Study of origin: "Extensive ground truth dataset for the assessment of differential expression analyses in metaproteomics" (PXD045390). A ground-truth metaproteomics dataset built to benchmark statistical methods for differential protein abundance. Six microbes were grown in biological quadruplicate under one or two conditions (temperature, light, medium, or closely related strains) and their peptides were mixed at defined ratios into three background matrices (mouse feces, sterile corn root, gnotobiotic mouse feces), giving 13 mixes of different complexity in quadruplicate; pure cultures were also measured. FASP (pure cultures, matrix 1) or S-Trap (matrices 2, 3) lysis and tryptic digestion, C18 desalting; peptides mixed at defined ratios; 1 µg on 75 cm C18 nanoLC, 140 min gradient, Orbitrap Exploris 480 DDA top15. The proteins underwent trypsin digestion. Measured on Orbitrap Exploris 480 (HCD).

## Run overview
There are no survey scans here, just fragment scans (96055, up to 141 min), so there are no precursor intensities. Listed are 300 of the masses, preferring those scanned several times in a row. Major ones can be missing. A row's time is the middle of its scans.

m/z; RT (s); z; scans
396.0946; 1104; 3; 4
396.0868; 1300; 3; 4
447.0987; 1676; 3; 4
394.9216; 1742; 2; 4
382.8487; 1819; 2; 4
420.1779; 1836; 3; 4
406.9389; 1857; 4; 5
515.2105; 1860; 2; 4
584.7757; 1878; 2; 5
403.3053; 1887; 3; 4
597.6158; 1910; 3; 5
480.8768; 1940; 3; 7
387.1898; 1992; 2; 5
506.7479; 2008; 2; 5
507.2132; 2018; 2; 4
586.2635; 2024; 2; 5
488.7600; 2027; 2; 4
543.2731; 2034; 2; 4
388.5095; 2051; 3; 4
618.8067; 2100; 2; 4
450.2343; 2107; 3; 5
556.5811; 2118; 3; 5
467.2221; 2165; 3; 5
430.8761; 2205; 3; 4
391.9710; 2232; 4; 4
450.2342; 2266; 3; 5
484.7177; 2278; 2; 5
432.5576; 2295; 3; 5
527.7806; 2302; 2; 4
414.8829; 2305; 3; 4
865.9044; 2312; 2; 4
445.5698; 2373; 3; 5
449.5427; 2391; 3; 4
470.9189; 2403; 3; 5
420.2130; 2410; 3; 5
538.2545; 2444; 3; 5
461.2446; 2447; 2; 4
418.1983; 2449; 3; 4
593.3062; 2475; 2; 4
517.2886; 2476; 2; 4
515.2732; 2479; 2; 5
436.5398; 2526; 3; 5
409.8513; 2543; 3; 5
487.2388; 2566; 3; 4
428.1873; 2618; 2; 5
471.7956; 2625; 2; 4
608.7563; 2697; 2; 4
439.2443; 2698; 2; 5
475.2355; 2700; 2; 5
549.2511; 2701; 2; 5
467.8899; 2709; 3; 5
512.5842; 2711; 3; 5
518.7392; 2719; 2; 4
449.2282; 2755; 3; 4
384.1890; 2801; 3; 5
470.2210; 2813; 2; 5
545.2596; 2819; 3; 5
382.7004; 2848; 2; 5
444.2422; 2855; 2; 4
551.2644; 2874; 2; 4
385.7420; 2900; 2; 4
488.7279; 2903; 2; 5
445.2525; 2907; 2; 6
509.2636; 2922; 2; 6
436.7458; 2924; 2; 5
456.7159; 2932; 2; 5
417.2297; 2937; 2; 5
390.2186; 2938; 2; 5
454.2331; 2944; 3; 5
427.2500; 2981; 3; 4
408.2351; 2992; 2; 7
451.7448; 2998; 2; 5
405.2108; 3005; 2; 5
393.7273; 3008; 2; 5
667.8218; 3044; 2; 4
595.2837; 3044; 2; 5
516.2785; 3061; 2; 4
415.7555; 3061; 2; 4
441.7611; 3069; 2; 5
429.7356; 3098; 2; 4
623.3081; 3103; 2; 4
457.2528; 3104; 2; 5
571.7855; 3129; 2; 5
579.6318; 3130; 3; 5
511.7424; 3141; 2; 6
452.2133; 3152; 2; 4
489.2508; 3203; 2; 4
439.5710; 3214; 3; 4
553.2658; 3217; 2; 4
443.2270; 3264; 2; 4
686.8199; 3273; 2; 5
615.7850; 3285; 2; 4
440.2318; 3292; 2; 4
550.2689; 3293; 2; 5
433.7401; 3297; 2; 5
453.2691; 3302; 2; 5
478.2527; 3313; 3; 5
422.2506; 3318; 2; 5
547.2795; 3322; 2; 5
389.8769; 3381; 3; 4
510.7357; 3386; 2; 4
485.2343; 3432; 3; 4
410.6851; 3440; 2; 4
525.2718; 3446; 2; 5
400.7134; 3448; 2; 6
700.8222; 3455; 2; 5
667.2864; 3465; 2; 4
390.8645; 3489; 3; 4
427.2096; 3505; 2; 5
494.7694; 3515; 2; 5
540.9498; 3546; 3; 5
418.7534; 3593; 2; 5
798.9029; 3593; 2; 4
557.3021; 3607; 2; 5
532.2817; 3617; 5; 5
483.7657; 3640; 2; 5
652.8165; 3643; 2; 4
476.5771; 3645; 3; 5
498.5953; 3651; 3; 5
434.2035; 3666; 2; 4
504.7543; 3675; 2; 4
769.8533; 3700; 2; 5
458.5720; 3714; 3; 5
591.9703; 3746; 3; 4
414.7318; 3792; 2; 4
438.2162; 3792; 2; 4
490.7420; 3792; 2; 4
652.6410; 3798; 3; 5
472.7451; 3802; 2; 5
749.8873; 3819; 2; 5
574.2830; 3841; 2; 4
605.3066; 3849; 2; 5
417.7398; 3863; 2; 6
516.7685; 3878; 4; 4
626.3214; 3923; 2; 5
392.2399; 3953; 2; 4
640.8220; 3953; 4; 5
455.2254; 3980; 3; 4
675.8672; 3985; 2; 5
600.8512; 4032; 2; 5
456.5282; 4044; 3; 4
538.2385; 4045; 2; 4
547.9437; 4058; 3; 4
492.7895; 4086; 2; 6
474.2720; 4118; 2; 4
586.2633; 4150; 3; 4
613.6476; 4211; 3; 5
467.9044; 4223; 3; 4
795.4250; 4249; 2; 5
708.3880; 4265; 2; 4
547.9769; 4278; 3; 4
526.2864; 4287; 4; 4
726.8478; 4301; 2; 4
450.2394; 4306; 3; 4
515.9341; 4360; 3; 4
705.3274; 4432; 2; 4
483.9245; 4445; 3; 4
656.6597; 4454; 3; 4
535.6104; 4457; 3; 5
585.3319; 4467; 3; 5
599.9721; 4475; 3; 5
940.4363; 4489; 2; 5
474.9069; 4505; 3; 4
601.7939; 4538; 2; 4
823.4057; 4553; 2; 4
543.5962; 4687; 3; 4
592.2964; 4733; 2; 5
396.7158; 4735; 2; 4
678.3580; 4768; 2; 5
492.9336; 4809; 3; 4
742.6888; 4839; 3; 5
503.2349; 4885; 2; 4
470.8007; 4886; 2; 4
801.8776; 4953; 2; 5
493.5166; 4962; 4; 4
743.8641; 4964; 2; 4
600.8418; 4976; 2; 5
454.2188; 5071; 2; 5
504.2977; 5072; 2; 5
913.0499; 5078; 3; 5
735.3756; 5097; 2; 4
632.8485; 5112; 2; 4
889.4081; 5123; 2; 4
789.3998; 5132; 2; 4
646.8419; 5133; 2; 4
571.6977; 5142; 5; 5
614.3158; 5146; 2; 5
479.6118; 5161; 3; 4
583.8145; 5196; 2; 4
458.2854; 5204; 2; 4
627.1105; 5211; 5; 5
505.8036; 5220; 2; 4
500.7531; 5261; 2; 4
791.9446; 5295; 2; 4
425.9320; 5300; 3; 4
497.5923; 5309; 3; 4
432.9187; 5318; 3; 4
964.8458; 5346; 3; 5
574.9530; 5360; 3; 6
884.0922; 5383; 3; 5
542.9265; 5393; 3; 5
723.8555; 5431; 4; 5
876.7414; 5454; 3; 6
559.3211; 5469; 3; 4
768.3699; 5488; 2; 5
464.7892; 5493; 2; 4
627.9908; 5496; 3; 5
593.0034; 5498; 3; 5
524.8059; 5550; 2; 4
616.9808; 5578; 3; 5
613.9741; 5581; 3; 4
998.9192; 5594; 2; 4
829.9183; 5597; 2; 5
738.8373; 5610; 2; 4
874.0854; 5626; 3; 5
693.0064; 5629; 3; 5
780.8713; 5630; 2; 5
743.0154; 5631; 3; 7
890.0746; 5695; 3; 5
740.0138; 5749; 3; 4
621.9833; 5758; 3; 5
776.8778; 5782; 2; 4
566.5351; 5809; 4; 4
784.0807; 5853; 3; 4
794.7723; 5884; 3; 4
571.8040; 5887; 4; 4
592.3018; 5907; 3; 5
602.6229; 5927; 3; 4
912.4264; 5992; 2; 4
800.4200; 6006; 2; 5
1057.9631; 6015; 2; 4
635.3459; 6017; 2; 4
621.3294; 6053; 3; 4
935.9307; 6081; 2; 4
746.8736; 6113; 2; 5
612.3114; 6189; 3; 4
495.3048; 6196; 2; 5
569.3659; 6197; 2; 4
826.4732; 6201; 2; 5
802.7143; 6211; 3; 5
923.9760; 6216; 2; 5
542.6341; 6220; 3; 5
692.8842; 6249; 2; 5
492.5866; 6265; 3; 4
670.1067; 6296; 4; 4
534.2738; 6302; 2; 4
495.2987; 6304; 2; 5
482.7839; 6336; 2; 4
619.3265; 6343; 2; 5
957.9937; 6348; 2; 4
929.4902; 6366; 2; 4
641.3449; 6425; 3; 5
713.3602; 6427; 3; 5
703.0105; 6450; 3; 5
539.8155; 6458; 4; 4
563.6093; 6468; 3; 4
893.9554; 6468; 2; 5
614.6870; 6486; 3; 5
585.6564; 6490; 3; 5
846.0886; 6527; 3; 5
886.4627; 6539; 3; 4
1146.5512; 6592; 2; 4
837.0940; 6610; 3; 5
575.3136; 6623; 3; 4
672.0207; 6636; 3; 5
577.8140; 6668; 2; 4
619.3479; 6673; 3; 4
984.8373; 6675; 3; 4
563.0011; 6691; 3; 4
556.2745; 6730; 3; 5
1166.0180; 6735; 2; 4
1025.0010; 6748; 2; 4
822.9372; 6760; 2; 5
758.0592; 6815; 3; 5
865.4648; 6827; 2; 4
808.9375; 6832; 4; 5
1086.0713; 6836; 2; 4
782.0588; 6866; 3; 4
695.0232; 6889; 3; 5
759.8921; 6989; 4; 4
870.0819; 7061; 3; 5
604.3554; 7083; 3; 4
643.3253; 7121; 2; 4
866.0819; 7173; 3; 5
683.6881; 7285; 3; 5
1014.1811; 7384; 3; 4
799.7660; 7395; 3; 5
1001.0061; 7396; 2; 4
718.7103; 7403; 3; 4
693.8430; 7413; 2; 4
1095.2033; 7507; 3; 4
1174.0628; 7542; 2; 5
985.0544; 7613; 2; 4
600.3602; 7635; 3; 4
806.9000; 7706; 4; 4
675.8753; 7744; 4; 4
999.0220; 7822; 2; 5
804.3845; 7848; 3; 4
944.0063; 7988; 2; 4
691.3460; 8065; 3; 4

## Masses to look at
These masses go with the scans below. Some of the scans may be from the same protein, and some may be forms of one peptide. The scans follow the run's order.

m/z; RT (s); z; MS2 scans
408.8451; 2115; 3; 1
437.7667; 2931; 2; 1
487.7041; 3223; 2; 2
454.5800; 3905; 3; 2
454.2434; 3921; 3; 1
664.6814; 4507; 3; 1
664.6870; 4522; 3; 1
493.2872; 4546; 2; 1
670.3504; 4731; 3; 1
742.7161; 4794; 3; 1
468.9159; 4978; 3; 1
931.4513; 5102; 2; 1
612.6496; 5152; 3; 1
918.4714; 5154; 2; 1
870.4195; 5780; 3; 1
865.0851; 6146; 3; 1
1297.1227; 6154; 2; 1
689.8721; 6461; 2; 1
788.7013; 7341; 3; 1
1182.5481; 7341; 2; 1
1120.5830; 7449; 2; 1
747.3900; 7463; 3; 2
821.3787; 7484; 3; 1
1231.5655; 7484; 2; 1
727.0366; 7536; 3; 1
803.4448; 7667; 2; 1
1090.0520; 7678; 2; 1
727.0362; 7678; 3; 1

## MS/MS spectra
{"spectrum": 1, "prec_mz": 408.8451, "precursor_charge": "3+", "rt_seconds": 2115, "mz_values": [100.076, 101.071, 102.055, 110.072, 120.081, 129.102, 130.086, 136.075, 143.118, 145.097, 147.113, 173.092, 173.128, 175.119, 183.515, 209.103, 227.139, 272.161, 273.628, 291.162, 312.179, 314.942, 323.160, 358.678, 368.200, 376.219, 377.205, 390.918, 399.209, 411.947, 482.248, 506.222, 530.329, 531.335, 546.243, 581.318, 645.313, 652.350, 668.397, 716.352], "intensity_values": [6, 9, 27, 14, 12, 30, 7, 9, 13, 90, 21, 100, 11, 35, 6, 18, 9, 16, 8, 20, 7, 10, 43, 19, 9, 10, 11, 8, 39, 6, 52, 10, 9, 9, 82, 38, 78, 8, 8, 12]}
Identified fragments: none made
Ranked matches: no reliable match

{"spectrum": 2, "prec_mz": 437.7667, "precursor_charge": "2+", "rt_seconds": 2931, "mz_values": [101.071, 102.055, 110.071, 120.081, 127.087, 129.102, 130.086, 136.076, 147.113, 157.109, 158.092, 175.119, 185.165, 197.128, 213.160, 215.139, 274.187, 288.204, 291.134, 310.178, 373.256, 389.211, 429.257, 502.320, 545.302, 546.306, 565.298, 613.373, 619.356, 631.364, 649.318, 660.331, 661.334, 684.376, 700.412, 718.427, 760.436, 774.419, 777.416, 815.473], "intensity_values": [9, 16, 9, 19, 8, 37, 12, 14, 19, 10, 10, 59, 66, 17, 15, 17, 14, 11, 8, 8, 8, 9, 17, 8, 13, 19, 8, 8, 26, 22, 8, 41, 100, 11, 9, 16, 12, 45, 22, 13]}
Identified fragments:
175.12  y1
619.36  y5
310.18  y5^2+
718.43  y6
613.37  b5
700.41  b6
157.11  y1-H2O
158.09  y1-NH3
429.26  precursor-NH3^2+
120.08  imm(F)
Ranked matches:
* RVPIFSR [98%]
Protein: Transcriptional regulator (pRL110046, Q1M6Z1, Rhizobium johnstonii)

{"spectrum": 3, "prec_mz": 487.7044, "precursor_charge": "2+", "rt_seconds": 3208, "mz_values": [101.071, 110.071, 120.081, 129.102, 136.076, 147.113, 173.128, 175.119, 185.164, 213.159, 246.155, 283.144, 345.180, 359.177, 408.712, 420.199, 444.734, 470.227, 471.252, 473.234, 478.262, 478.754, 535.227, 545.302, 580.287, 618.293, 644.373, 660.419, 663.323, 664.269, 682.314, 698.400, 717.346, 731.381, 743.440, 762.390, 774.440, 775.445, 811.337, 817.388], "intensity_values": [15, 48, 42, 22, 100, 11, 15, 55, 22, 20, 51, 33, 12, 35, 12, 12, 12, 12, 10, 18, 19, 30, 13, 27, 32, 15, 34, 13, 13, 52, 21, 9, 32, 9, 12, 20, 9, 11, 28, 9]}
Identified fragments:
175.12  y1
420.20  y3
535.23  y4
664.27  y5
811.34  y6
283.14  a2
120.08  imm(F)
136.08  imm(Y)
Ranked matches:
* YFEDMNR [99%]
Protein: DUF937 domain-containing protein (RL0853, Q1ML05, Rhizobium johnstonii)
Likely also present: RPYYHVVLADAR, 3+, precursor 487.26. Ions: y2 246.16, y5 545.30, b4 580.29, y6 644.37, b5 717.35, y7 743.44

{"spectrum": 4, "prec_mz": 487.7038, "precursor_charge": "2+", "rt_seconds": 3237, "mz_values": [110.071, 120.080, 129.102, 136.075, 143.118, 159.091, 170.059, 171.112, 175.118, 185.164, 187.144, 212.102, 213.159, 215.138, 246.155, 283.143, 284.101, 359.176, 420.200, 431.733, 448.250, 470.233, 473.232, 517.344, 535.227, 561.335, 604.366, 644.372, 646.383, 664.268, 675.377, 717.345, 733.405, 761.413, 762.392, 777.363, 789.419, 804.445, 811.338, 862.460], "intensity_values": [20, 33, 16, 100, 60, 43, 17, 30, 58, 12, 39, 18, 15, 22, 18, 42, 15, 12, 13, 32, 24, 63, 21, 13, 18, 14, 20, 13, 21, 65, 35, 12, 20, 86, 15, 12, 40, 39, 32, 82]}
The same precursor as scan 3 and at about the same time. Shared peaks include scan 3's y1, y3, y4, y5 and y6.
Identified fragments:
175.12  y1
420.20  y3
535.23  y4
664.27  y5
811.34  y6
283.14  a2
120.08  imm(F)
136.08  imm(Y)
Ranked matches:
* YFEDMNR [99%]
Protein: DUF937 domain-containing protein (RL0853, Q1ML05, Rhizobium johnstonii)
Likely also present: WNNLSVSR, 2+, precursor 488.25. Ions: y4 448.25, y5 561.34, y6 675.38, y7 789.42

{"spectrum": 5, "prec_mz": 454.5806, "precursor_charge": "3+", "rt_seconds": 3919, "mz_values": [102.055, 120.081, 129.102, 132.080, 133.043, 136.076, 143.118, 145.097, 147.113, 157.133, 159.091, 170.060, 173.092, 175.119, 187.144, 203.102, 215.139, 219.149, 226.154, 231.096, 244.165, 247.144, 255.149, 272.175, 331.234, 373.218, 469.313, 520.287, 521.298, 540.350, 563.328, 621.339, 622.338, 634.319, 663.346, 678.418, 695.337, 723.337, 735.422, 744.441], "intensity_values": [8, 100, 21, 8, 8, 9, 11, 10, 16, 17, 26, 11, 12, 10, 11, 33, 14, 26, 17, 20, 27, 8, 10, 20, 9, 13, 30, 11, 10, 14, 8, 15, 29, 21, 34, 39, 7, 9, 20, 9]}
Identified fragments:
147.11  y1
244.17  y2
469.31  y4
540.35  y5
744.44  y7
129.10  y1-H2O
226.15  y2-H2O
272.18  a2
102.06  imm(E)
120.08  imm(F)
159.09  imm(W)
Ranked matches:
* WLESTGFAPKPK with an M+1 precursor [90%]
Protein: DUF937 domain-containing protein (RL0853, Q1ML05, Rhizobium johnstonii)

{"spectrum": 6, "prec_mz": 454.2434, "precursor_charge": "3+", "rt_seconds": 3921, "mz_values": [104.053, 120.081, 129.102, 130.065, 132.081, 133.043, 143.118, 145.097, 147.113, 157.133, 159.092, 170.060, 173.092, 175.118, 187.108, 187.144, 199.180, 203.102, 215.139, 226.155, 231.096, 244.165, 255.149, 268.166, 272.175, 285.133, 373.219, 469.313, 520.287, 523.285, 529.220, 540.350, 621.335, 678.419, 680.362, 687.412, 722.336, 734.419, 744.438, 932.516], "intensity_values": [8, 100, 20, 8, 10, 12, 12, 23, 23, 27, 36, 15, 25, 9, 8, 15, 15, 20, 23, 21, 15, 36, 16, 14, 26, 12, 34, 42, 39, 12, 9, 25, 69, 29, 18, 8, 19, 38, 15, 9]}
Identified fragments:
147.11  y1
244.17  y2
469.31  y4
540.35  y5
687.41  y6
744.44  y7
932.52  y9
129.10  y1-H2O
226.16  y2-H2O
272.18  a2
120.08  imm(F)
159.09  imm(W)
Ranked matches:
* WLESTGFAPKPK [90%]
Protein: DUF937 domain-containing protein (RL0853, Q1ML05, Rhizobium johnstonii)
Likely also present: ATLTFPTR, 2+, precursor 453.76. Ions: b2 173.09, y1 175.12, y3 373.22, y4 520.29, y5 621.34, y6 734.42

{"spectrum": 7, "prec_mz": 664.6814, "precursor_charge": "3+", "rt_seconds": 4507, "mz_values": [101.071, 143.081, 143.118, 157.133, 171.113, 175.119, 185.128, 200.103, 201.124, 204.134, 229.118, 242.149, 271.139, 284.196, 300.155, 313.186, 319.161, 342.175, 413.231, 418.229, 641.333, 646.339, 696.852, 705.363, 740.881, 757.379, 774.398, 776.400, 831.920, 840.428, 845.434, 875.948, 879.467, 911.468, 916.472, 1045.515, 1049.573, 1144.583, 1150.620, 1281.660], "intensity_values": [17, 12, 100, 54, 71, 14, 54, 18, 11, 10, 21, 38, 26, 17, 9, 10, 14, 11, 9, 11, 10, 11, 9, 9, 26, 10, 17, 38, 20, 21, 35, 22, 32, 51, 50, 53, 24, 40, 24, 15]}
Identified fragments:
175.12  y1
879.47  y7
1049.57  y9
1150.62  y10
1281.66  y11
641.33  y11^2+
705.36  y12^2+
740.88  y13^2+
776.40  y14^2+
840.43  y15^2+
875.95  y16^2+
911.47  y17^2+
171.11  b2
242.15  b3
313.19  b4
696.85  y12-NH3^2+
831.92  y15-NH3^2+
143.12  a2
143.08  internal AA
200.10  internal AQ
201.12  internal DI-CO
229.12  internal DI
271.14  internal AAQ
342.18  internal AAQA
101.07  imm(Q)
Ranked matches:
* AVAAQAAQMTGIGQDIYKR [99%]
Protein: DUF937 domain-containing protein (RL0853, Q1ML05, Rhizobium johnstonii)
Likely also present: AIVEAAQEVVDGK, 2+, precursor 664.86. Ions: b2 185.13, y2 204.13, b3 284.20, y3 319.16, y4 418.23, y6 646.34, y7 774.40, y8 845.43, y9 916.47, y10 1045.52, y11 1144.58

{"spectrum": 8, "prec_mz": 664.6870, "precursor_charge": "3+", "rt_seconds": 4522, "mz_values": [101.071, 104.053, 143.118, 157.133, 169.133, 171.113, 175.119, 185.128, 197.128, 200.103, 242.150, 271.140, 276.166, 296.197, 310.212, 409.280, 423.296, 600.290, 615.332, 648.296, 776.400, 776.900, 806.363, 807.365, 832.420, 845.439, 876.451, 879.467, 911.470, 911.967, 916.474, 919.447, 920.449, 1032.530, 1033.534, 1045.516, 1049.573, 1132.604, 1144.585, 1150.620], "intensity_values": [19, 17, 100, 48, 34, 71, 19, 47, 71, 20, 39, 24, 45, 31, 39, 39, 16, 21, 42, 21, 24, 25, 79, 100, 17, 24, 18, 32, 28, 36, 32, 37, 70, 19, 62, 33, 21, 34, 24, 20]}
Same precursor as scan 7 and at about the same time. Recurring here: scan 7's b2, b3, y1, y7, y9, y10, y14^2+ and y17^2+.
Identified fragments:
175.12  y1
879.47  y7
1049.57  y9
1150.62  y10
776.40  y14^2+
911.47  y17^2+
171.11  b2
242.15  b3
1132.60  y10-H2O
143.12  a2
271.14  internal AAQ
101.07  imm(Q)
104.05  imm(M)
776.90  y14^2+ iso1
911.97  y17^2+ iso1
Ranked matches:
* AVAAQAAQMTGIGQDIYKR [90%]
Protein: DUF937 domain-containing protein (RL0853, Q1ML05, Rhizobium johnstonii)
Likely also present: VPVLIGTGAEDTR, 2+, precursor 664.36. Ions: b2 197.13, y2 276.17, b3 296.20, b4 409.28, y6 648.30, y8 806.36, y9 919.45, y10 1032.53

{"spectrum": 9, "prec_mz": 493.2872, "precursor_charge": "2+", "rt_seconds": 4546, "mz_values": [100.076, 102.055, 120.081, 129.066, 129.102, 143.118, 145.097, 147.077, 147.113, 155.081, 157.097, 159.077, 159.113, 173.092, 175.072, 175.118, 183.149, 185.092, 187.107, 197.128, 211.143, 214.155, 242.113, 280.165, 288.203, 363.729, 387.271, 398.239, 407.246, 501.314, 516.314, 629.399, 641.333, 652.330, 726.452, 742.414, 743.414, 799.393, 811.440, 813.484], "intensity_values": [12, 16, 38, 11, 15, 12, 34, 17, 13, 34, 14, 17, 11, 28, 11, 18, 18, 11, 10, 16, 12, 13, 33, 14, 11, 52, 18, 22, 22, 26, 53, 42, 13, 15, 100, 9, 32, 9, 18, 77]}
Identified fragments:
175.12  y1
288.20  y2
387.27  y3
516.31  y4
629.40  y5
726.45  y6
363.73  y6^2+
813.48  y7
407.25  y7^2+
173.09  b2
398.24  y7-H2O^2+
155.08  b2-H2O
242.11  b3-H2O
145.10  a2
157.10  internal SP-CO
183.15  internal PL-CO
185.09  internal SP
211.14  internal PL
102.06  imm(E)
Ranked matches:
* ATSPLEVLR [99%]
Protein: Transcriptional regulator (pRL110046, Q1M6Z1, Rhizobium johnstonii)

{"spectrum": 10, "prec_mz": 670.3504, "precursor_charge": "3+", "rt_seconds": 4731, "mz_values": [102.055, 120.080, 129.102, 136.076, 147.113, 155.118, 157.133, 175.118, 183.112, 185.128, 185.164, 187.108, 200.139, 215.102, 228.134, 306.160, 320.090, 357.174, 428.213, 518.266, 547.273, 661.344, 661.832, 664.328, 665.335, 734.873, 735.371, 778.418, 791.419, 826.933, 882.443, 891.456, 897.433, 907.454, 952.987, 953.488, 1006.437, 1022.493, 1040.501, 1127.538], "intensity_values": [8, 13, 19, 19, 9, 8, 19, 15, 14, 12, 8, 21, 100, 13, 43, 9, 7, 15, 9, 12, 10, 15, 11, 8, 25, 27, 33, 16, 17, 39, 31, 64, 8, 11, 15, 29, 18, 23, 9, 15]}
Identified fragments:
147.11  y1
547.27  y5
661.34  y11^2+
734.87  y12^2+
791.42  y13^2+
826.93  y14^2+
891.46  y15^2+
228.13  b2
357.17  b3
428.21  b4
129.10  y1-H2O
882.44  y15-H2O^2+
200.14  a2
157.13  internal AI-CO
185.13  internal AI
102.06  imm(E)
120.08  imm(F)
136.08  imm(Y)
Ranked matches:
* NLEAIFETYRPKPSSEK [90%]
Protein: DUF937 domain-containing protein (RL0853, Q1ML05, Rhizobium johnstonii)
Likely also present: DVSSAFAM(ox)EQIK, 2+, precursor 671.32. Ions: b2 215.10, y5 664.33, y6 735.37, y9 1040.50, y10 1127.54

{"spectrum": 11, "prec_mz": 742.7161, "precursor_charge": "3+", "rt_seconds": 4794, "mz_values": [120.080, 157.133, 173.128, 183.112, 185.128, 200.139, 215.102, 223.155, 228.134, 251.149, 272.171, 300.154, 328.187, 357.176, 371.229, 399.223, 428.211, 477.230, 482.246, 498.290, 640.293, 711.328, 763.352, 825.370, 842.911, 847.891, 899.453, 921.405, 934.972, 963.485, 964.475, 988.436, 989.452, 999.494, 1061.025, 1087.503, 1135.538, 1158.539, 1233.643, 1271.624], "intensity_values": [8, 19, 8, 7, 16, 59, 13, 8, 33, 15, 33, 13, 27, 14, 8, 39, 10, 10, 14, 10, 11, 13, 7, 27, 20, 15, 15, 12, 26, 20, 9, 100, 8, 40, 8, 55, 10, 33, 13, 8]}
Identified fragments:
763.35  y7
842.91  y14^2+
899.45  y15^2+
934.97  y16^2+
999.49  y17^2+
228.13  b2
357.18  b3
428.21  b4
200.14  a2
120.08  imm(F)
Ranked matches:
* NLEAIFETYRPKPSSEKSE with an M+1 precursor [85%]
Protein: DUF937 domain-containing protein (RL0853, Q1ML05, Rhizobium johnstonii)

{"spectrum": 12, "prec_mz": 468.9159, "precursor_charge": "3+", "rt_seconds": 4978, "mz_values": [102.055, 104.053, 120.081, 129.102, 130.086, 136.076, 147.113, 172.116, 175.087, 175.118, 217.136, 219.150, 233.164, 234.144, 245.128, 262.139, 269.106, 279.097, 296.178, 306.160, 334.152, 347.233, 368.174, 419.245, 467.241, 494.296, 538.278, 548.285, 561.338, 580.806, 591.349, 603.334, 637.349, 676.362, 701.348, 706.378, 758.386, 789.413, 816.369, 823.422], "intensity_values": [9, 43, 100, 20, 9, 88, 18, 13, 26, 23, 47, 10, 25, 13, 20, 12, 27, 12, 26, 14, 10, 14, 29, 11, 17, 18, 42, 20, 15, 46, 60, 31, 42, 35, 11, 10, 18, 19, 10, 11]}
Identified fragments:
175.12  y1
419.25  y3
548.29  y4
580.81  y9^2+
637.35  y10^2+
245.13  b2
758.39  b6
217.14  a2
102.06  imm(E)
104.05  imm(M)
Ranked matches:
* MLLRDEVEMLR [99%]
Protein: Transcriptional regulator (pRL110046, Q1M6Z1, Rhizobium johnstonii)
Likely also present: MHVVAYDPFLSK, 3+, precursor 469.58. Ions: y1 147.11, y2 234.14, b2 269.11, b3 368.17, b4 467.24, y4 494.30, b5 538.28, y5 591.35, y6 706.38, b7 816.37

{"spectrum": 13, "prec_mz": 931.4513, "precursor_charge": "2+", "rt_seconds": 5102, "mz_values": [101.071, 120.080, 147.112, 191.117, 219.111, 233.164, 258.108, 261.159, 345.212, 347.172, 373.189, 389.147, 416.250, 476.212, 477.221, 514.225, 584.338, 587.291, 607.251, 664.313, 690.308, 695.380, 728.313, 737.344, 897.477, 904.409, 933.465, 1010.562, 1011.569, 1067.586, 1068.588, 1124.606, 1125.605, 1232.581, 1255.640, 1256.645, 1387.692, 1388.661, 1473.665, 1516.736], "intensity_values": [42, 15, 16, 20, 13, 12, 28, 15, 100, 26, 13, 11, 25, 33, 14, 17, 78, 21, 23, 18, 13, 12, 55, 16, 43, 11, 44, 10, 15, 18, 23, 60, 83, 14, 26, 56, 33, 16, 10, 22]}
Identified fragments:
147.11  y1
345.21  y3
416.25  y4
584.34  y6
897.48  y9
1010.56  y10
1067.59  y11
1124.61  y12
1255.64  y13
219.11  b2
347.17  b3
476.21  b4
607.25  b5
695.38  y7-NH3
191.12  a2
258.11  internal QE
389.15  internal QEM
101.07  imm(Q)
120.08  imm(F)
1068.59  y11 iso1
Ranked matches:
* AFQEMMGGLGQQPAAPTK [99%]
Protein: DUF937 domain-containing protein (RL0853, Q1ML05, Rhizobium johnstonii)

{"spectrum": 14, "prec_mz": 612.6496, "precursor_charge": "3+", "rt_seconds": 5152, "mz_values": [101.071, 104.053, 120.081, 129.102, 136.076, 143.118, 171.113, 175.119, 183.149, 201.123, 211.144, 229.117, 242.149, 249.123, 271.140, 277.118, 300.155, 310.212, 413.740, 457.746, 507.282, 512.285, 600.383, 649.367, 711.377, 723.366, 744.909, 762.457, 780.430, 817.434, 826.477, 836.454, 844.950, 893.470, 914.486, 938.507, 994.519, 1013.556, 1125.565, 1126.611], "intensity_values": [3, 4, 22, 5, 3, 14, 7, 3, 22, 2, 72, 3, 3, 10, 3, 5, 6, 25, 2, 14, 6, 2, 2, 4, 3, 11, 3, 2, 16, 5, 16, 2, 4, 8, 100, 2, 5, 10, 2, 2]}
Compared with scan 7, this peptide measures about 156.10 Da lighter. The peaks in common include scan 7's b2 and b3. Shifted by that mass: scan 7's y7 to 723.37 (y6 here), y9 to 893.47 (y8 here), y10 to 994.52 (y9 here), y11 to 1125.57 (y10 here).
Identified fragments:
723.37  y6
836.45  y7
893.47  y8
994.52  y9
1125.57  y10
171.11  b2
242.15  b3
512.29  b6
711.38  b8
129.10  y1-H2O
143.12  a2
101.07  imm(Q)
104.05  imm(M)
136.08  imm(Y)
Ranked matches:
* AVAAQAAQMTGIGQDIYK [90%]
Protein: DUF937 domain-containing protein (RL0853, Q1ML05, Rhizobium johnstonii)

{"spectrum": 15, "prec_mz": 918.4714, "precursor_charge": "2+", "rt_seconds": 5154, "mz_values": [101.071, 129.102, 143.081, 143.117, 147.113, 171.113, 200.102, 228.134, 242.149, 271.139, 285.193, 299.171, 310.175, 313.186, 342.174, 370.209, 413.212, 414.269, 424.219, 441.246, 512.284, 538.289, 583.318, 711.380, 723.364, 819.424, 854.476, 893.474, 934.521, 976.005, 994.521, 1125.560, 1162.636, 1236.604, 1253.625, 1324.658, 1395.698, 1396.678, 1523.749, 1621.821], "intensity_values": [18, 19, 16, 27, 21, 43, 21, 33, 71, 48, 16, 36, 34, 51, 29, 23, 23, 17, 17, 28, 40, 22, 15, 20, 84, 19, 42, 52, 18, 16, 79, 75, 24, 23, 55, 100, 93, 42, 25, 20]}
Same neutral mass as scan 14, at another charge and at about the same time. Shared peaks include scan 14's b2, b3, b6, b8, y6, y8, y9 and y10.
Identified fragments:
147.11  y1
310.18  y2
538.29  y4
723.36  y6
893.47  y8
994.52  y9
1125.56  y10
1253.63  y11
1324.66  y12
1395.70  y13
1523.75  y14
171.11  b2
242.15  b3
313.19  b4
441.25  b5
512.28  b6
583.32  b7
711.38  b8
129.10  y1-H2O
819.42  y7-NH3
1236.60  y11-NH3
424.22  b5-NH3
143.12  a2
285.19  a4
143.08  internal AA
200.10  internal AQ
228.13  internal GIG
271.14  internal AAQ
299.17  internal IGQ
342.17  internal AAQA
370.21  internal VAAQ
101.07  imm(Q)
Ranked matches:
* AVAAQAAQMTGIGQDIYK [99%]
Protein: DUF937 domain-containing protein (RL0853, Q1ML05, Rhizobium johnstonii)

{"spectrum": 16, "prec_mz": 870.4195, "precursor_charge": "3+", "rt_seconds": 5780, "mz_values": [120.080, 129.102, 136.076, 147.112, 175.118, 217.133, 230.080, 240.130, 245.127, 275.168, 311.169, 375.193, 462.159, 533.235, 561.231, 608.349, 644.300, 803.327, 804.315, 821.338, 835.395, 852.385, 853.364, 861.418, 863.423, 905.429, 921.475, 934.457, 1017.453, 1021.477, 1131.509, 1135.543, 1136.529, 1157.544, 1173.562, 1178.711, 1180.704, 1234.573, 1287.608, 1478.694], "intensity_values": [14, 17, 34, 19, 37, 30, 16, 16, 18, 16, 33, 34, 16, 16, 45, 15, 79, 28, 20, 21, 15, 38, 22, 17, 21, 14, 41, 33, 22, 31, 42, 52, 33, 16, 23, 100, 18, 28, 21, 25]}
Identified fragments:
147.11  y1
275.17  y2
863.42  y7
934.46  y8
1021.48  y9
1135.54  y10
1478.69  y13
821.34  b8
1017.45  b10
1131.51  b11
129.10  y1-H2O
803.33  b8-H2O
804.32  b8-NH3
311.17  internal PVN
120.08  imm(F)
Ranked matches:
* QTTGQM(ox)ASPVNPFVNSAMNETIQK [90%]
Protein: DUF937 domain-containing protein (RL0853, Q1ML05, Rhizobium johnstonii)

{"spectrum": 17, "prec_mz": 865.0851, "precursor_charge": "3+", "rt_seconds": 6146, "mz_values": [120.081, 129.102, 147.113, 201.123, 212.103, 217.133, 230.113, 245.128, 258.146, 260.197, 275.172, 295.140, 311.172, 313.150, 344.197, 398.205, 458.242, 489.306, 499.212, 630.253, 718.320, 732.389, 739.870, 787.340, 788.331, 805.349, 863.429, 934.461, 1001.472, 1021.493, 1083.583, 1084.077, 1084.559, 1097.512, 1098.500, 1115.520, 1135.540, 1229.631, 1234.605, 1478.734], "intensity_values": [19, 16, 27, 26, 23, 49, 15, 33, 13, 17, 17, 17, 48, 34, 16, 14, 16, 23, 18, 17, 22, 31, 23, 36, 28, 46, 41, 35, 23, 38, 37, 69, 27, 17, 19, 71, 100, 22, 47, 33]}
Relative to scan 16, this peptide measures about 16.00 Da lighter. Shared peaks include that scan's y1, y2, y7, y8, y9 and y10. Shifted by that mass: that scan's b8 to 805.35, b10 to 1001.47, b11 to 1115.52.
Identified fragments:
147.11  y1
275.17  y2
489.31  y4
732.39  y6
863.43  y7
934.46  y8
1021.49  y9
1135.54  y10
1234.61  y11
1478.73  y13
739.87  y13^2+
230.11  b2
718.32  b7
805.35  b8
1001.47  b10
1115.52  b11
129.10  y1-H2O
258.15  y2-NH3
212.10  b2-H2O
313.15  b3-H2O
499.21  b5-NH3
630.25  b6-NH3
787.34  b8-H2O
788.33  b8-NH3
1097.51  b11-H2O
1098.50  b11-NH3
217.13  internal PF-CO
245.13  internal PF
311.17  internal PVN
344.20  internal PFV
398.21  internal SPVN
458.24  internal VNPF
120.08  imm(F)
Ranked matches:
* QTTGQMASPVNPFVNSAMNETIQK [99%]
Protein: DUF937 domain-containing protein (RL0853, Q1ML05, Rhizobium johnstonii)

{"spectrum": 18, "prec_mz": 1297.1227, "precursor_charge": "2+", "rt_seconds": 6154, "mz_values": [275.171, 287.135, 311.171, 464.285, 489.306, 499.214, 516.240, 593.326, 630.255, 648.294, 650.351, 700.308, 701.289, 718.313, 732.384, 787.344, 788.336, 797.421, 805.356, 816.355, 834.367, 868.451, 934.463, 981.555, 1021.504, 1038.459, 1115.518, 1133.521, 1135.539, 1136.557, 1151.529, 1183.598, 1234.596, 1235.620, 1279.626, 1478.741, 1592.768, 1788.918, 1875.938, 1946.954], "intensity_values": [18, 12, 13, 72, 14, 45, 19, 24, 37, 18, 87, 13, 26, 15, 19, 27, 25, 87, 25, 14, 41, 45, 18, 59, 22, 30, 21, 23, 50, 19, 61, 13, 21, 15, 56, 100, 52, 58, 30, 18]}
The same neutral mass as scan 17, at another charge and at about the same time. The peaks in common include that scan's y2, y4, y6, y8, y9, y10, y11 and y13.
Identified fragments:
275.17  y2
489.31  y4
732.38  y6
934.46  y8
1021.50  y9
1135.54  y10
1234.60  y11
1478.74  y13
1592.77  y14
1788.92  y16
1875.94  y17
1946.95  y18
516.24  b5
718.31  b7
805.36  b8
1115.52  b11
499.21  b5-NH3
630.26  b6-NH3
700.31  b7-H2O
701.29  b7-NH3
787.34  b8-H2O
788.34  b8-NH3
287.14  internal TGQ
311.17  internal PVN
Ranked matches:
* QTTGQMASPVNPFVNSAMNETIQK [99%]
Protein: DUF937 domain-containing protein (RL0853, Q1ML05, Rhizobium johnstonii)

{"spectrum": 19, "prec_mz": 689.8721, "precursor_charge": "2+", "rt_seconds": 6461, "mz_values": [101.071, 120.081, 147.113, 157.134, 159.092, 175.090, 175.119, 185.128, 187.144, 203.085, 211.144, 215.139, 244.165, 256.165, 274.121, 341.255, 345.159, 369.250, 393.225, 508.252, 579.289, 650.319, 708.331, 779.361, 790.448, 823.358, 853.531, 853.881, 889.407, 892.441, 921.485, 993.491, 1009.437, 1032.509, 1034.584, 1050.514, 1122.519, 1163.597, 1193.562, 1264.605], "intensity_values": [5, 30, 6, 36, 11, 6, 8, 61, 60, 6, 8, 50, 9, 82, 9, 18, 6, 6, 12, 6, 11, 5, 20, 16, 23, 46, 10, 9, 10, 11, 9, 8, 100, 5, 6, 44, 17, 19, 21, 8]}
Identified fragments:
147.11  y1
650.32  y6
779.36  y7
892.44  y8
993.49  y9
1050.51  y10
1163.60  y11
215.14  b2
1032.51  y10-H2O
187.14  a2
Ranked matches:
* TLIGTIEDTMGVK with an M+1 precursor [90%]
Protein: Alanine--tRNA ligase (alaS, Q1MFZ9, Rhizobium johnstonii)
Likely also present: IAAIWDEADAFR, 2+, precursor 689.34. Ions: y1 175.12, b2 185.13, b3 256.17, b4 369.25, y3 393.23, y4 508.25, y5 579.29, y6 708.33, y7 823.36, y8 1009.44, y9 1122.52, y10 1193.56

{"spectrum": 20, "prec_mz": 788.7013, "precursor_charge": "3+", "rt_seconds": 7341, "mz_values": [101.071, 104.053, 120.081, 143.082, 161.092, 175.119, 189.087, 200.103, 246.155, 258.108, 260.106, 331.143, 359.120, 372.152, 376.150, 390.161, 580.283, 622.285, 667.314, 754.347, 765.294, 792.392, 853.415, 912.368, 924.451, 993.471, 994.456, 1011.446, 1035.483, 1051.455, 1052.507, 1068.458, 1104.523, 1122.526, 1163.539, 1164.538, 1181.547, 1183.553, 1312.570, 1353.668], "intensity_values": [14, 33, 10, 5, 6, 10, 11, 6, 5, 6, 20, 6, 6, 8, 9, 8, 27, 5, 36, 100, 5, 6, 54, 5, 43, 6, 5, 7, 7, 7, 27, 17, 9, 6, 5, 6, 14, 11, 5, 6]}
Identified fragments:
175.12  y1
246.16  y2
580.28  y5
667.31  y6
754.35  y7
853.42  y8
924.45  y9
1052.51  y10
1183.55  y11
1353.67  y13
189.09  b2
390.16  b4
765.29  b7
912.37  b8
1011.45  b9
1068.46  b10
1181.55  b11
1312.57  b12
1035.48  y10-NH3
258.11  b3-H2O
372.15  b4-H2O
1163.54  b11-H2O
161.09  a2
200.10  internal QA
260.11  internal MQ
331.14  internal MQA
376.15  internal PYD
622.29  internal PYDFV
101.07  imm(Q)
104.05  imm(M)
120.08  imm(F)
1164.54  b11-H2O iso1
Ranked matches:
* STSNPYDFVGLMQAVSSGNYAR [99%]
Protein: DUF937 domain-containing protein (RL0853, Q1ML05, Rhizobium johnstonii)

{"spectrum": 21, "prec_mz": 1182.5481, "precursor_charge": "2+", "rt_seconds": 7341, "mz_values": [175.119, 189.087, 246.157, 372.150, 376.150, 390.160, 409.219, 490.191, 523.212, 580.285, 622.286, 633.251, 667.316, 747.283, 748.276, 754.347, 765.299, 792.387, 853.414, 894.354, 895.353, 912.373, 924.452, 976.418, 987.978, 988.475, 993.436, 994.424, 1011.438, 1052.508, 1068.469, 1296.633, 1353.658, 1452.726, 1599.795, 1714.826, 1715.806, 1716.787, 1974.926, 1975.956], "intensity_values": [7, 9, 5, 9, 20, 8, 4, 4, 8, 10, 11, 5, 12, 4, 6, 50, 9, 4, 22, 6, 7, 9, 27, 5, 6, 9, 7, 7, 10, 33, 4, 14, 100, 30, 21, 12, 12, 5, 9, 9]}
Same neutral mass as scan 20, in a different charge state and at about the same time. The peaks in common include that scan's y2, y5, y6, y7, y8, y9, y10 and y13.
Identified fragments:
175.12  y1
246.16  y2
409.22  y3
580.29  y5
667.32  y6
754.35  y7
853.41  y8
924.45  y9
1052.51  y10
1296.63  y12
1353.66  y13
1452.73  y14
1599.80  y15
1714.83  y16
1974.93  y18
987.98  y18^2+
189.09  b2
390.16  b4
765.30  b7
912.37  b8
1011.44  b9
1068.47  b10
372.15  b4-H2O
633.25  b6-NH3
748.28  b7-NH3
894.35  b8-H2O
895.35  b8-NH3
993.44  b9-H2O
994.42  b9-NH3
376.15  internal PYD
490.19  internal NPYD
622.29  internal PYDFV
988.48  y18^2+ iso1
Ranked matches:
* STSNPYDFVGLMQAVSSGNYAR [99%]
Protein: DUF937 domain-containing protein (RL0853, Q1ML05, Rhizobium johnstonii)

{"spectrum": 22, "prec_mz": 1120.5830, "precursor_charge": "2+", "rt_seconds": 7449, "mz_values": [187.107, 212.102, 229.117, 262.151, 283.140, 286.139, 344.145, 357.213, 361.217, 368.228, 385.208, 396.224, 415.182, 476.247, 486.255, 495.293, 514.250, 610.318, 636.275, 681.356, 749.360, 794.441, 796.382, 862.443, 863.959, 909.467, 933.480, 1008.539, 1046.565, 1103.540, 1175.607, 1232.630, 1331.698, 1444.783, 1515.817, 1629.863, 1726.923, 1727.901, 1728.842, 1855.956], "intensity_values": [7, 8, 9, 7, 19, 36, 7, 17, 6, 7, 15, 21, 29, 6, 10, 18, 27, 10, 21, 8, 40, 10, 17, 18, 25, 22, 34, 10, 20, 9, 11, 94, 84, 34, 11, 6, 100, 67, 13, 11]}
Identified fragments:
262.15  y2
361.22  y3
476.25  y4
636.28  y5
749.36  y6
862.44  y7
933.48  y8
1046.57  y9
1175.61  y10
1232.63  y11
1331.70  y12
1444.78  y13
1515.82  y14
1629.86  y15
1726.92  y16
863.96  y16^2+
1855.96  y17
286.14  b3
385.21  b4
514.25  b5
796.38  b8
909.47  b9
1008.54  b10
357.21  a4
486.26  a5
187.11  internal VS
212.10  internal PN
229.12  internal VE
283.14  internal PNA
344.15  internal DVE
396.22  internal PNAI
415.18  internal ADVE
495.29  internal PNAIV
Ranked matches:
* VADVEPNAIVGEIAILC(cam)DVSR [99%]
Protein: Transcriptional regulator (pRL110046, Q1M6Z1, Rhizobium johnstonii)

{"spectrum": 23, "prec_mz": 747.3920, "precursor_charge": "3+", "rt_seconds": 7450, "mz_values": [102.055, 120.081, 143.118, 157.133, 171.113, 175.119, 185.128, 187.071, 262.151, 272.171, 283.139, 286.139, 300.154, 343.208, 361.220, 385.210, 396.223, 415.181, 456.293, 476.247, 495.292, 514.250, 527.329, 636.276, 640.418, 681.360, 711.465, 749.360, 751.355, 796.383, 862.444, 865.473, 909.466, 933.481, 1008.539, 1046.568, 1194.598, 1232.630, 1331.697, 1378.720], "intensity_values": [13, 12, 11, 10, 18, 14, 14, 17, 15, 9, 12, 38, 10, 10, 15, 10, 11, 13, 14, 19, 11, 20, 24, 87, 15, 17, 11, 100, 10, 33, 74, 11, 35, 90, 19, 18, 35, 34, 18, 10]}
The same neutral mass as scan 22, at another charge and at about the same time. Shared peaks include that scan's y4, y5, y6, y7, y8, y9, y11 and y12.
Identified fragments:
175.12  y1
262.15  y2
361.22  y3
476.25  y4
636.28  y5
749.36  y6
862.44  y7
933.48  y8
1046.57  y9
1232.63  y11
1331.70  y12
171.11  b2
286.14  b3
385.21  b4
514.25  b5
796.38  b8
909.47  b9
1008.54  b10
1194.60  b12
1378.72  b14
343.21  y3-H2O
143.12  a2
157.13  internal AI-CO
185.13  internal AI
187.07  internal AD
283.14  internal PNA
300.15  internal GEI
396.22  internal PNAI
415.18  internal ADVE
495.29  internal PNAIV
102.06  imm(E)
Ranked matches:
* VADVEPNAIVGEIAILC(cam)DVSR [99%]
Protein: Transcriptional regulator (pRL110046, Q1M6Z1, Rhizobium johnstonii)

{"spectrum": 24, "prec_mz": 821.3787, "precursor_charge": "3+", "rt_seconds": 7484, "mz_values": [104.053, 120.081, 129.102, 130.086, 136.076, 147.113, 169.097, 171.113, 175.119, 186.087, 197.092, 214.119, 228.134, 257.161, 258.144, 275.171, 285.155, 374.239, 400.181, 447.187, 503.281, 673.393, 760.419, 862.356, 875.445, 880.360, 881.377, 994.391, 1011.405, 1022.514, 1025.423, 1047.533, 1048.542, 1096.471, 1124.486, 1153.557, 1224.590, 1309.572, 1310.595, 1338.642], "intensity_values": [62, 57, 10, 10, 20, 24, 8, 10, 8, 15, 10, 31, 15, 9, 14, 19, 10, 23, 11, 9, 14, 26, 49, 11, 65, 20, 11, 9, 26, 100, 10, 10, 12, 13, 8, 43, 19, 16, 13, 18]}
Identified fragments:
147.11  y1
275.17  y2
374.24  y3
503.28  y4
673.39  y6
760.42  y7
875.45  y8
1022.51  y9
1153.56  y10
1224.59  y11
1338.64  y12
214.12  b2
285.16  b3
400.18  b4
880.36  b8
1011.41  b9
1124.49  b10
1309.57  b12
129.10  y1-H2O
130.09  y1-NH3
258.14  y2-NH3
197.09  b2-NH3
862.36  b8-H2O
994.39  b9-NH3
257.16  a3
171.11  internal GL
186.09  internal NA
228.13  internal LN
104.05  imm(M)
120.08  imm(F)
136.08  imm(Y)
Ranked matches:
* VNADSYTEMLNAMFDSGLEVQK [99%]
Protein: DUF937 domain-containing protein (RL0853, Q1ML05, Rhizobium johnstonii)

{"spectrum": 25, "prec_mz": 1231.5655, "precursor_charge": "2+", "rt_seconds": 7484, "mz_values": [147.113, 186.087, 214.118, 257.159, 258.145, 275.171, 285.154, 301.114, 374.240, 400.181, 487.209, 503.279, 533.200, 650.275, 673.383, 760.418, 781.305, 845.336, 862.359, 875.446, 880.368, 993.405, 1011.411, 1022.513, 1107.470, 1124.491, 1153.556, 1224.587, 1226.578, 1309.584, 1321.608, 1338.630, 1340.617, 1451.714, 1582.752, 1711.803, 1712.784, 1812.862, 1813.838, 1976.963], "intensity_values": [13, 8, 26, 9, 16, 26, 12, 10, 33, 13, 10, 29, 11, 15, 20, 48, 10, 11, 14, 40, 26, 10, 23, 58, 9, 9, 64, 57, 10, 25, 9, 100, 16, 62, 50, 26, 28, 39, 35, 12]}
The same neutral mass as scan 24, at another charge and at about the same time. Shared peaks include that scan's y4, y6, y7, y8, y9, y10, y11 and y12.
Identified fragments:
147.11  y1
275.17  y2
374.24  y3
503.28  y4
673.38  y6
760.42  y7
875.45  y8
1022.51  y9
1153.56  y10
1224.59  y11
1338.63  y12
1451.71  y13
1582.75  y14
1711.80  y15
1812.86  y16
214.12  b2
285.15  b3
400.18  b4
487.21  b5
650.28  b6
880.37  b8
1011.41  b9
1124.49  b10
1309.58  b12
258.15  y2-NH3
1321.61  y12-NH3
862.36  b8-H2O
993.41  b9-H2O
1107.47  b10-NH3
257.16  a3
186.09  internal NA
301.11  internal NAD
Ranked matches:
* VNADSYTEMLNAMFDSGLEVQK [99%]
Protein: DUF937 domain-containing protein (RL0853, Q1ML05, Rhizobium johnstonii)

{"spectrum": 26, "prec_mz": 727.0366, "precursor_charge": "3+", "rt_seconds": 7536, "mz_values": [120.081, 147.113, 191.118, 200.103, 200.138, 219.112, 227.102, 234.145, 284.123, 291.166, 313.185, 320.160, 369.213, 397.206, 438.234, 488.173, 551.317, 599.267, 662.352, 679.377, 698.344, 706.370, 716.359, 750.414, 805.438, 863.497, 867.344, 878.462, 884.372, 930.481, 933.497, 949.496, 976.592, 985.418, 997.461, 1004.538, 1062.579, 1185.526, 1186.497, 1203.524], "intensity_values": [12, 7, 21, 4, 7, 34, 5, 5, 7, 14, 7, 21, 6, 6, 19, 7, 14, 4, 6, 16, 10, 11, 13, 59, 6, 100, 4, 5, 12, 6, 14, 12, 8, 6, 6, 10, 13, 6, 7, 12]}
Identified fragments:
147.11  y1
234.15  y2
291.17  y3
438.23  y4
551.32  y5
679.38  y6
750.41  y7
863.50  y8
930.48  y18^2+
219.11  b2
320.16  b3
716.36  b7
1203.52  b12
662.35  y6-NH3
698.34  b7-H2O
1186.50  b12-NH3
191.12  a2
200.10  internal AQ
227.10  internal PE
284.12  internal PEG
313.19  internal LAQ
397.21  internal PEGI
599.27  internal PEGISD
120.08  imm(F)
Ranked matches:
* AFTPEGISDGNNILAQLFGSK [99%]
Protein: DUF937 domain-containing protein (RL0853, Q1ML05, Rhizobium johnstonii)
Likely also present: LPPDLDAGVALLAGAVTATQASK, 3+, precursor 727.07. Ions: y7 706.37, y8 805.44, b9 878.46, y10 933.50, b10 949.50, y11 1004.54, b11 1062.58

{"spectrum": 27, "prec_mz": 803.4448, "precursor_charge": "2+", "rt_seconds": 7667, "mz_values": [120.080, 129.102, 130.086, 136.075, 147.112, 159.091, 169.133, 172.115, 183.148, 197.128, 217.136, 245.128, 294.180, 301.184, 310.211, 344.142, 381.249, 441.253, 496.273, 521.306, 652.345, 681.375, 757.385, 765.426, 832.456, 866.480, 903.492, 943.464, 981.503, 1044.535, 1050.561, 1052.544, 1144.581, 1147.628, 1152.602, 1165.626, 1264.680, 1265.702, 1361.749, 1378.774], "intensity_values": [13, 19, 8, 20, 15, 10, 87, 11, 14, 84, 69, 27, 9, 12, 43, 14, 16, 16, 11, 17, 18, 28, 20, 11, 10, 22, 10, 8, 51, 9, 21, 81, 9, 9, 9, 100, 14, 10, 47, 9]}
Identified fragments:
147.11  y1
294.18  y2
521.31  y5
652.35  y6
765.43  y7
866.48  y8
981.50  y9
1052.54  y10
1165.63  y11
1264.68  y12
1361.75  y13
681.38  y13^2+
245.13  b2
441.25  b4
129.10  y1-H2O
130.09  y1-NH3
1147.63  y11-H2O
217.14  a2
169.13  internal PV-CO
197.13  internal PV
310.21  internal LPV
381.25  internal PVLA
496.27  internal PVLAD
120.08  imm(F)
Ranked matches:
* MLPVLADTLMGGLFK [99%]
Protein: DUF937 domain-containing protein (RL0853, Q1ML05, Rhizobium johnstonii)

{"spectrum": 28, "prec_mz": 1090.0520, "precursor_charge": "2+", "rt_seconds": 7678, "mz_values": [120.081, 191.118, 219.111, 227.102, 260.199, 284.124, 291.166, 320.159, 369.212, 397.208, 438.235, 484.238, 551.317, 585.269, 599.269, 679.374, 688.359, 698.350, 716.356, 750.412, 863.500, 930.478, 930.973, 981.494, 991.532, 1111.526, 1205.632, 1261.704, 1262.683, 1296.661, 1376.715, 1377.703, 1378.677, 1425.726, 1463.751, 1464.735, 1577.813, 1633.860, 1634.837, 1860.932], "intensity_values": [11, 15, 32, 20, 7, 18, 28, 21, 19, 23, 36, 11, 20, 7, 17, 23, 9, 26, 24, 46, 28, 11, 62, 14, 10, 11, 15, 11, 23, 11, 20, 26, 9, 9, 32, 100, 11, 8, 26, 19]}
The same neutral mass as scan 26, in a different charge state, but 2 min later. Shared peaks include scan 26's b7, y3, y4, y5, y6, y7, y8 and y18^2+.
Identified fragments:
291.17  y3
438.24  y4
551.32  y5
679.37  y6
750.41  y7
863.50  y8
1261.70  y12
1376.72  y13
1463.75  y14
1633.86  y16
930.48  y18^2+
219.11  b2
320.16  b3
716.36  b7
585.27  b6-H2O
698.35  b7-H2O
191.12  a2
227.10  internal PE
284.12  internal PEG
397.21  internal PEGI
484.24  internal PEGIS
599.27  internal PEGISD
120.08  imm(F)
Ranked matches:
* AFTPEGISDGNNILAQLFGSK [99%]
Protein: DUF937 domain-containing protein (RL0853, Q1ML05, Rhizobium johnstonii)

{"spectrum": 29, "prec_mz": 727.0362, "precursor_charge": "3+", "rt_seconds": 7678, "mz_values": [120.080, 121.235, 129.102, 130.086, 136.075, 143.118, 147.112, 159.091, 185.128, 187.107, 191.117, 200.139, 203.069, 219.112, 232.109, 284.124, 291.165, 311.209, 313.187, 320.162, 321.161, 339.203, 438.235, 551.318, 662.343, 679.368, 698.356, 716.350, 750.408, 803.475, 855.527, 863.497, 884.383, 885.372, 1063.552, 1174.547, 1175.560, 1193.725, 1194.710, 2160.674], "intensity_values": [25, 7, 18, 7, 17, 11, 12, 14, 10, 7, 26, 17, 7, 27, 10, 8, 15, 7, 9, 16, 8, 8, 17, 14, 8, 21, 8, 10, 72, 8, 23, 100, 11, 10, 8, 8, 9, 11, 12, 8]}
Same precursor as scan 26, but 2 min later. Shared peaks include that scan's b7, y1, y3, y4, y5, y6, y7 and y8.
Identified fragments:
147.11  y1
291.17  y3
438.24  y4
551.32  y5
679.37  y6
750.41  y7
863.50  y8
219.11  b2
320.16  b3
716.35  b7
129.10  y1-H2O
130.09  y1-NH3
662.34  y6-NH3
698.36  b7-H2O
191.12  a2
185.13  internal LA
284.12  internal PEG
313.19  internal LAQ
120.08  imm(F)
Ranked matches:
* AFTPEGISDGNNILAQLFGSK [99%]
Protein: DUF937 domain-containing protein (RL0853, Q1ML05, Rhizobium johnstonii)

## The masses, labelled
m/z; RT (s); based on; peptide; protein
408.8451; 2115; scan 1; not assigned; -
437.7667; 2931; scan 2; RVPIFSR; Transcriptional regulator (Q1M6Z1)
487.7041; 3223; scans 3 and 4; YFEDMNR; DUF937 domain-containing protein (Q1ML05)
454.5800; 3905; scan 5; WLESTGFAPKPK with an M+1 precursor; DUF937 domain-containing protein (Q1ML05)
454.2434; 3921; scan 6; WLESTGFAPKPK; DUF937 domain-containing protein (Q1ML05)
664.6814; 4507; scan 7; AVAAQAAQMTGIGQDIYKR; DUF937 domain-containing protein (Q1ML05)
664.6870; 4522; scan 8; AVAAQAAQMTGIGQDIYKR; DUF937 domain-containing protein (Q1ML05)
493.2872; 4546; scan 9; ATSPLEVLR; Transcriptional regulator (Q1M6Z1)
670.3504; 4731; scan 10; NLEAIFETYRPKPSSEK; DUF937 domain-containing protein (Q1ML05)
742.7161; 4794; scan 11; NLEAIFETYRPKPSSEKSE with an M+1 precursor; DUF937 domain-containing protein (Q1ML05)
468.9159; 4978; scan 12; MLLRDEVEMLR; Transcriptional regulator (Q1M6Z1)
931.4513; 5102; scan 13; AFQEMMGGLGQQPAAPTK; DUF937 domain-containing protein (Q1ML05)
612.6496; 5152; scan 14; AVAAQAAQMTGIGQDIYK; DUF937 domain-containing protein (Q1ML05)
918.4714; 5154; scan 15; AVAAQAAQMTGIGQDIYK; DUF937 domain-containing protein (Q1ML05)
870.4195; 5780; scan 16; QTTGQM(ox)ASPVNPFVNSAMNETIQK; DUF937 domain-containing protein (Q1ML05)
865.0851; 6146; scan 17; QTTGQMASPVNPFVNSAMNETIQK; DUF937 domain-containing protein (Q1ML05)
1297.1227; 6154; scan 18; QTTGQMASPVNPFVNSAMNETIQK; DUF937 domain-containing protein (Q1ML05)
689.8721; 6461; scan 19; TLIGTIEDTMGVK with an M+1 precursor; alaS
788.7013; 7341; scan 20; STSNPYDFVGLMQAVSSGNYAR; DUF937 domain-containing protein (Q1ML05)
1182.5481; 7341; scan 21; STSNPYDFVGLMQAVSSGNYAR; DUF937 domain-containing protein (Q1ML05)
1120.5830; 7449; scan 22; VADVEPNAIVGEIAILC(cam)DVSR; Transcriptional regulator (Q1M6Z1)
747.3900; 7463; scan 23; VADVEPNAIVGEIAILC(cam)DVSR; Transcriptional regulator (Q1M6Z1)
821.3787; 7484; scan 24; VNADSYTEMLNAMFDSGLEVQK; DUF937 domain-containing protein (Q1ML05)
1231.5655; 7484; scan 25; VNADSYTEMLNAMFDSGLEVQK; DUF937 domain-containing protein (Q1ML05)
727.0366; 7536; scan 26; AFTPEGISDGNNILAQLFGSK; DUF937 domain-containing protein (Q1ML05)
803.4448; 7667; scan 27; MLPVLADTLMGGLFK; DUF937 domain-containing protein (Q1ML05)
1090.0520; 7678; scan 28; AFTPEGISDGNNILAQLFGSK; DUF937 domain-containing protein (Q1ML05)
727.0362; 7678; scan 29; AFTPEGISDGNNILAQLFGSK; DUF937 domain-containing protein (Q1ML05)

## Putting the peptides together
- Scans 2, 9, 12, 22 and 23: 4 peptides of Transcriptional regulator (pRL110046, Q1M6Z1, Rhizobium johnstonii). These scans cover residues 1-18, 73-93 and 99-107 of its 155 residues.
- Scans 3, 4, 5, 6, 7, 8, 10, 11, 13, 14, 15, 16, 17, 18, 20, 21, 24, 25, 26, 27, 28 and 29: 12 peptides of DUF937 domain-containing protein (RL0853, Q1ML05, Rhizobium johnstonii). These scans cover residues 49-98, 103-172, 214-231, 244-265 and 270-288 of its 288 residues.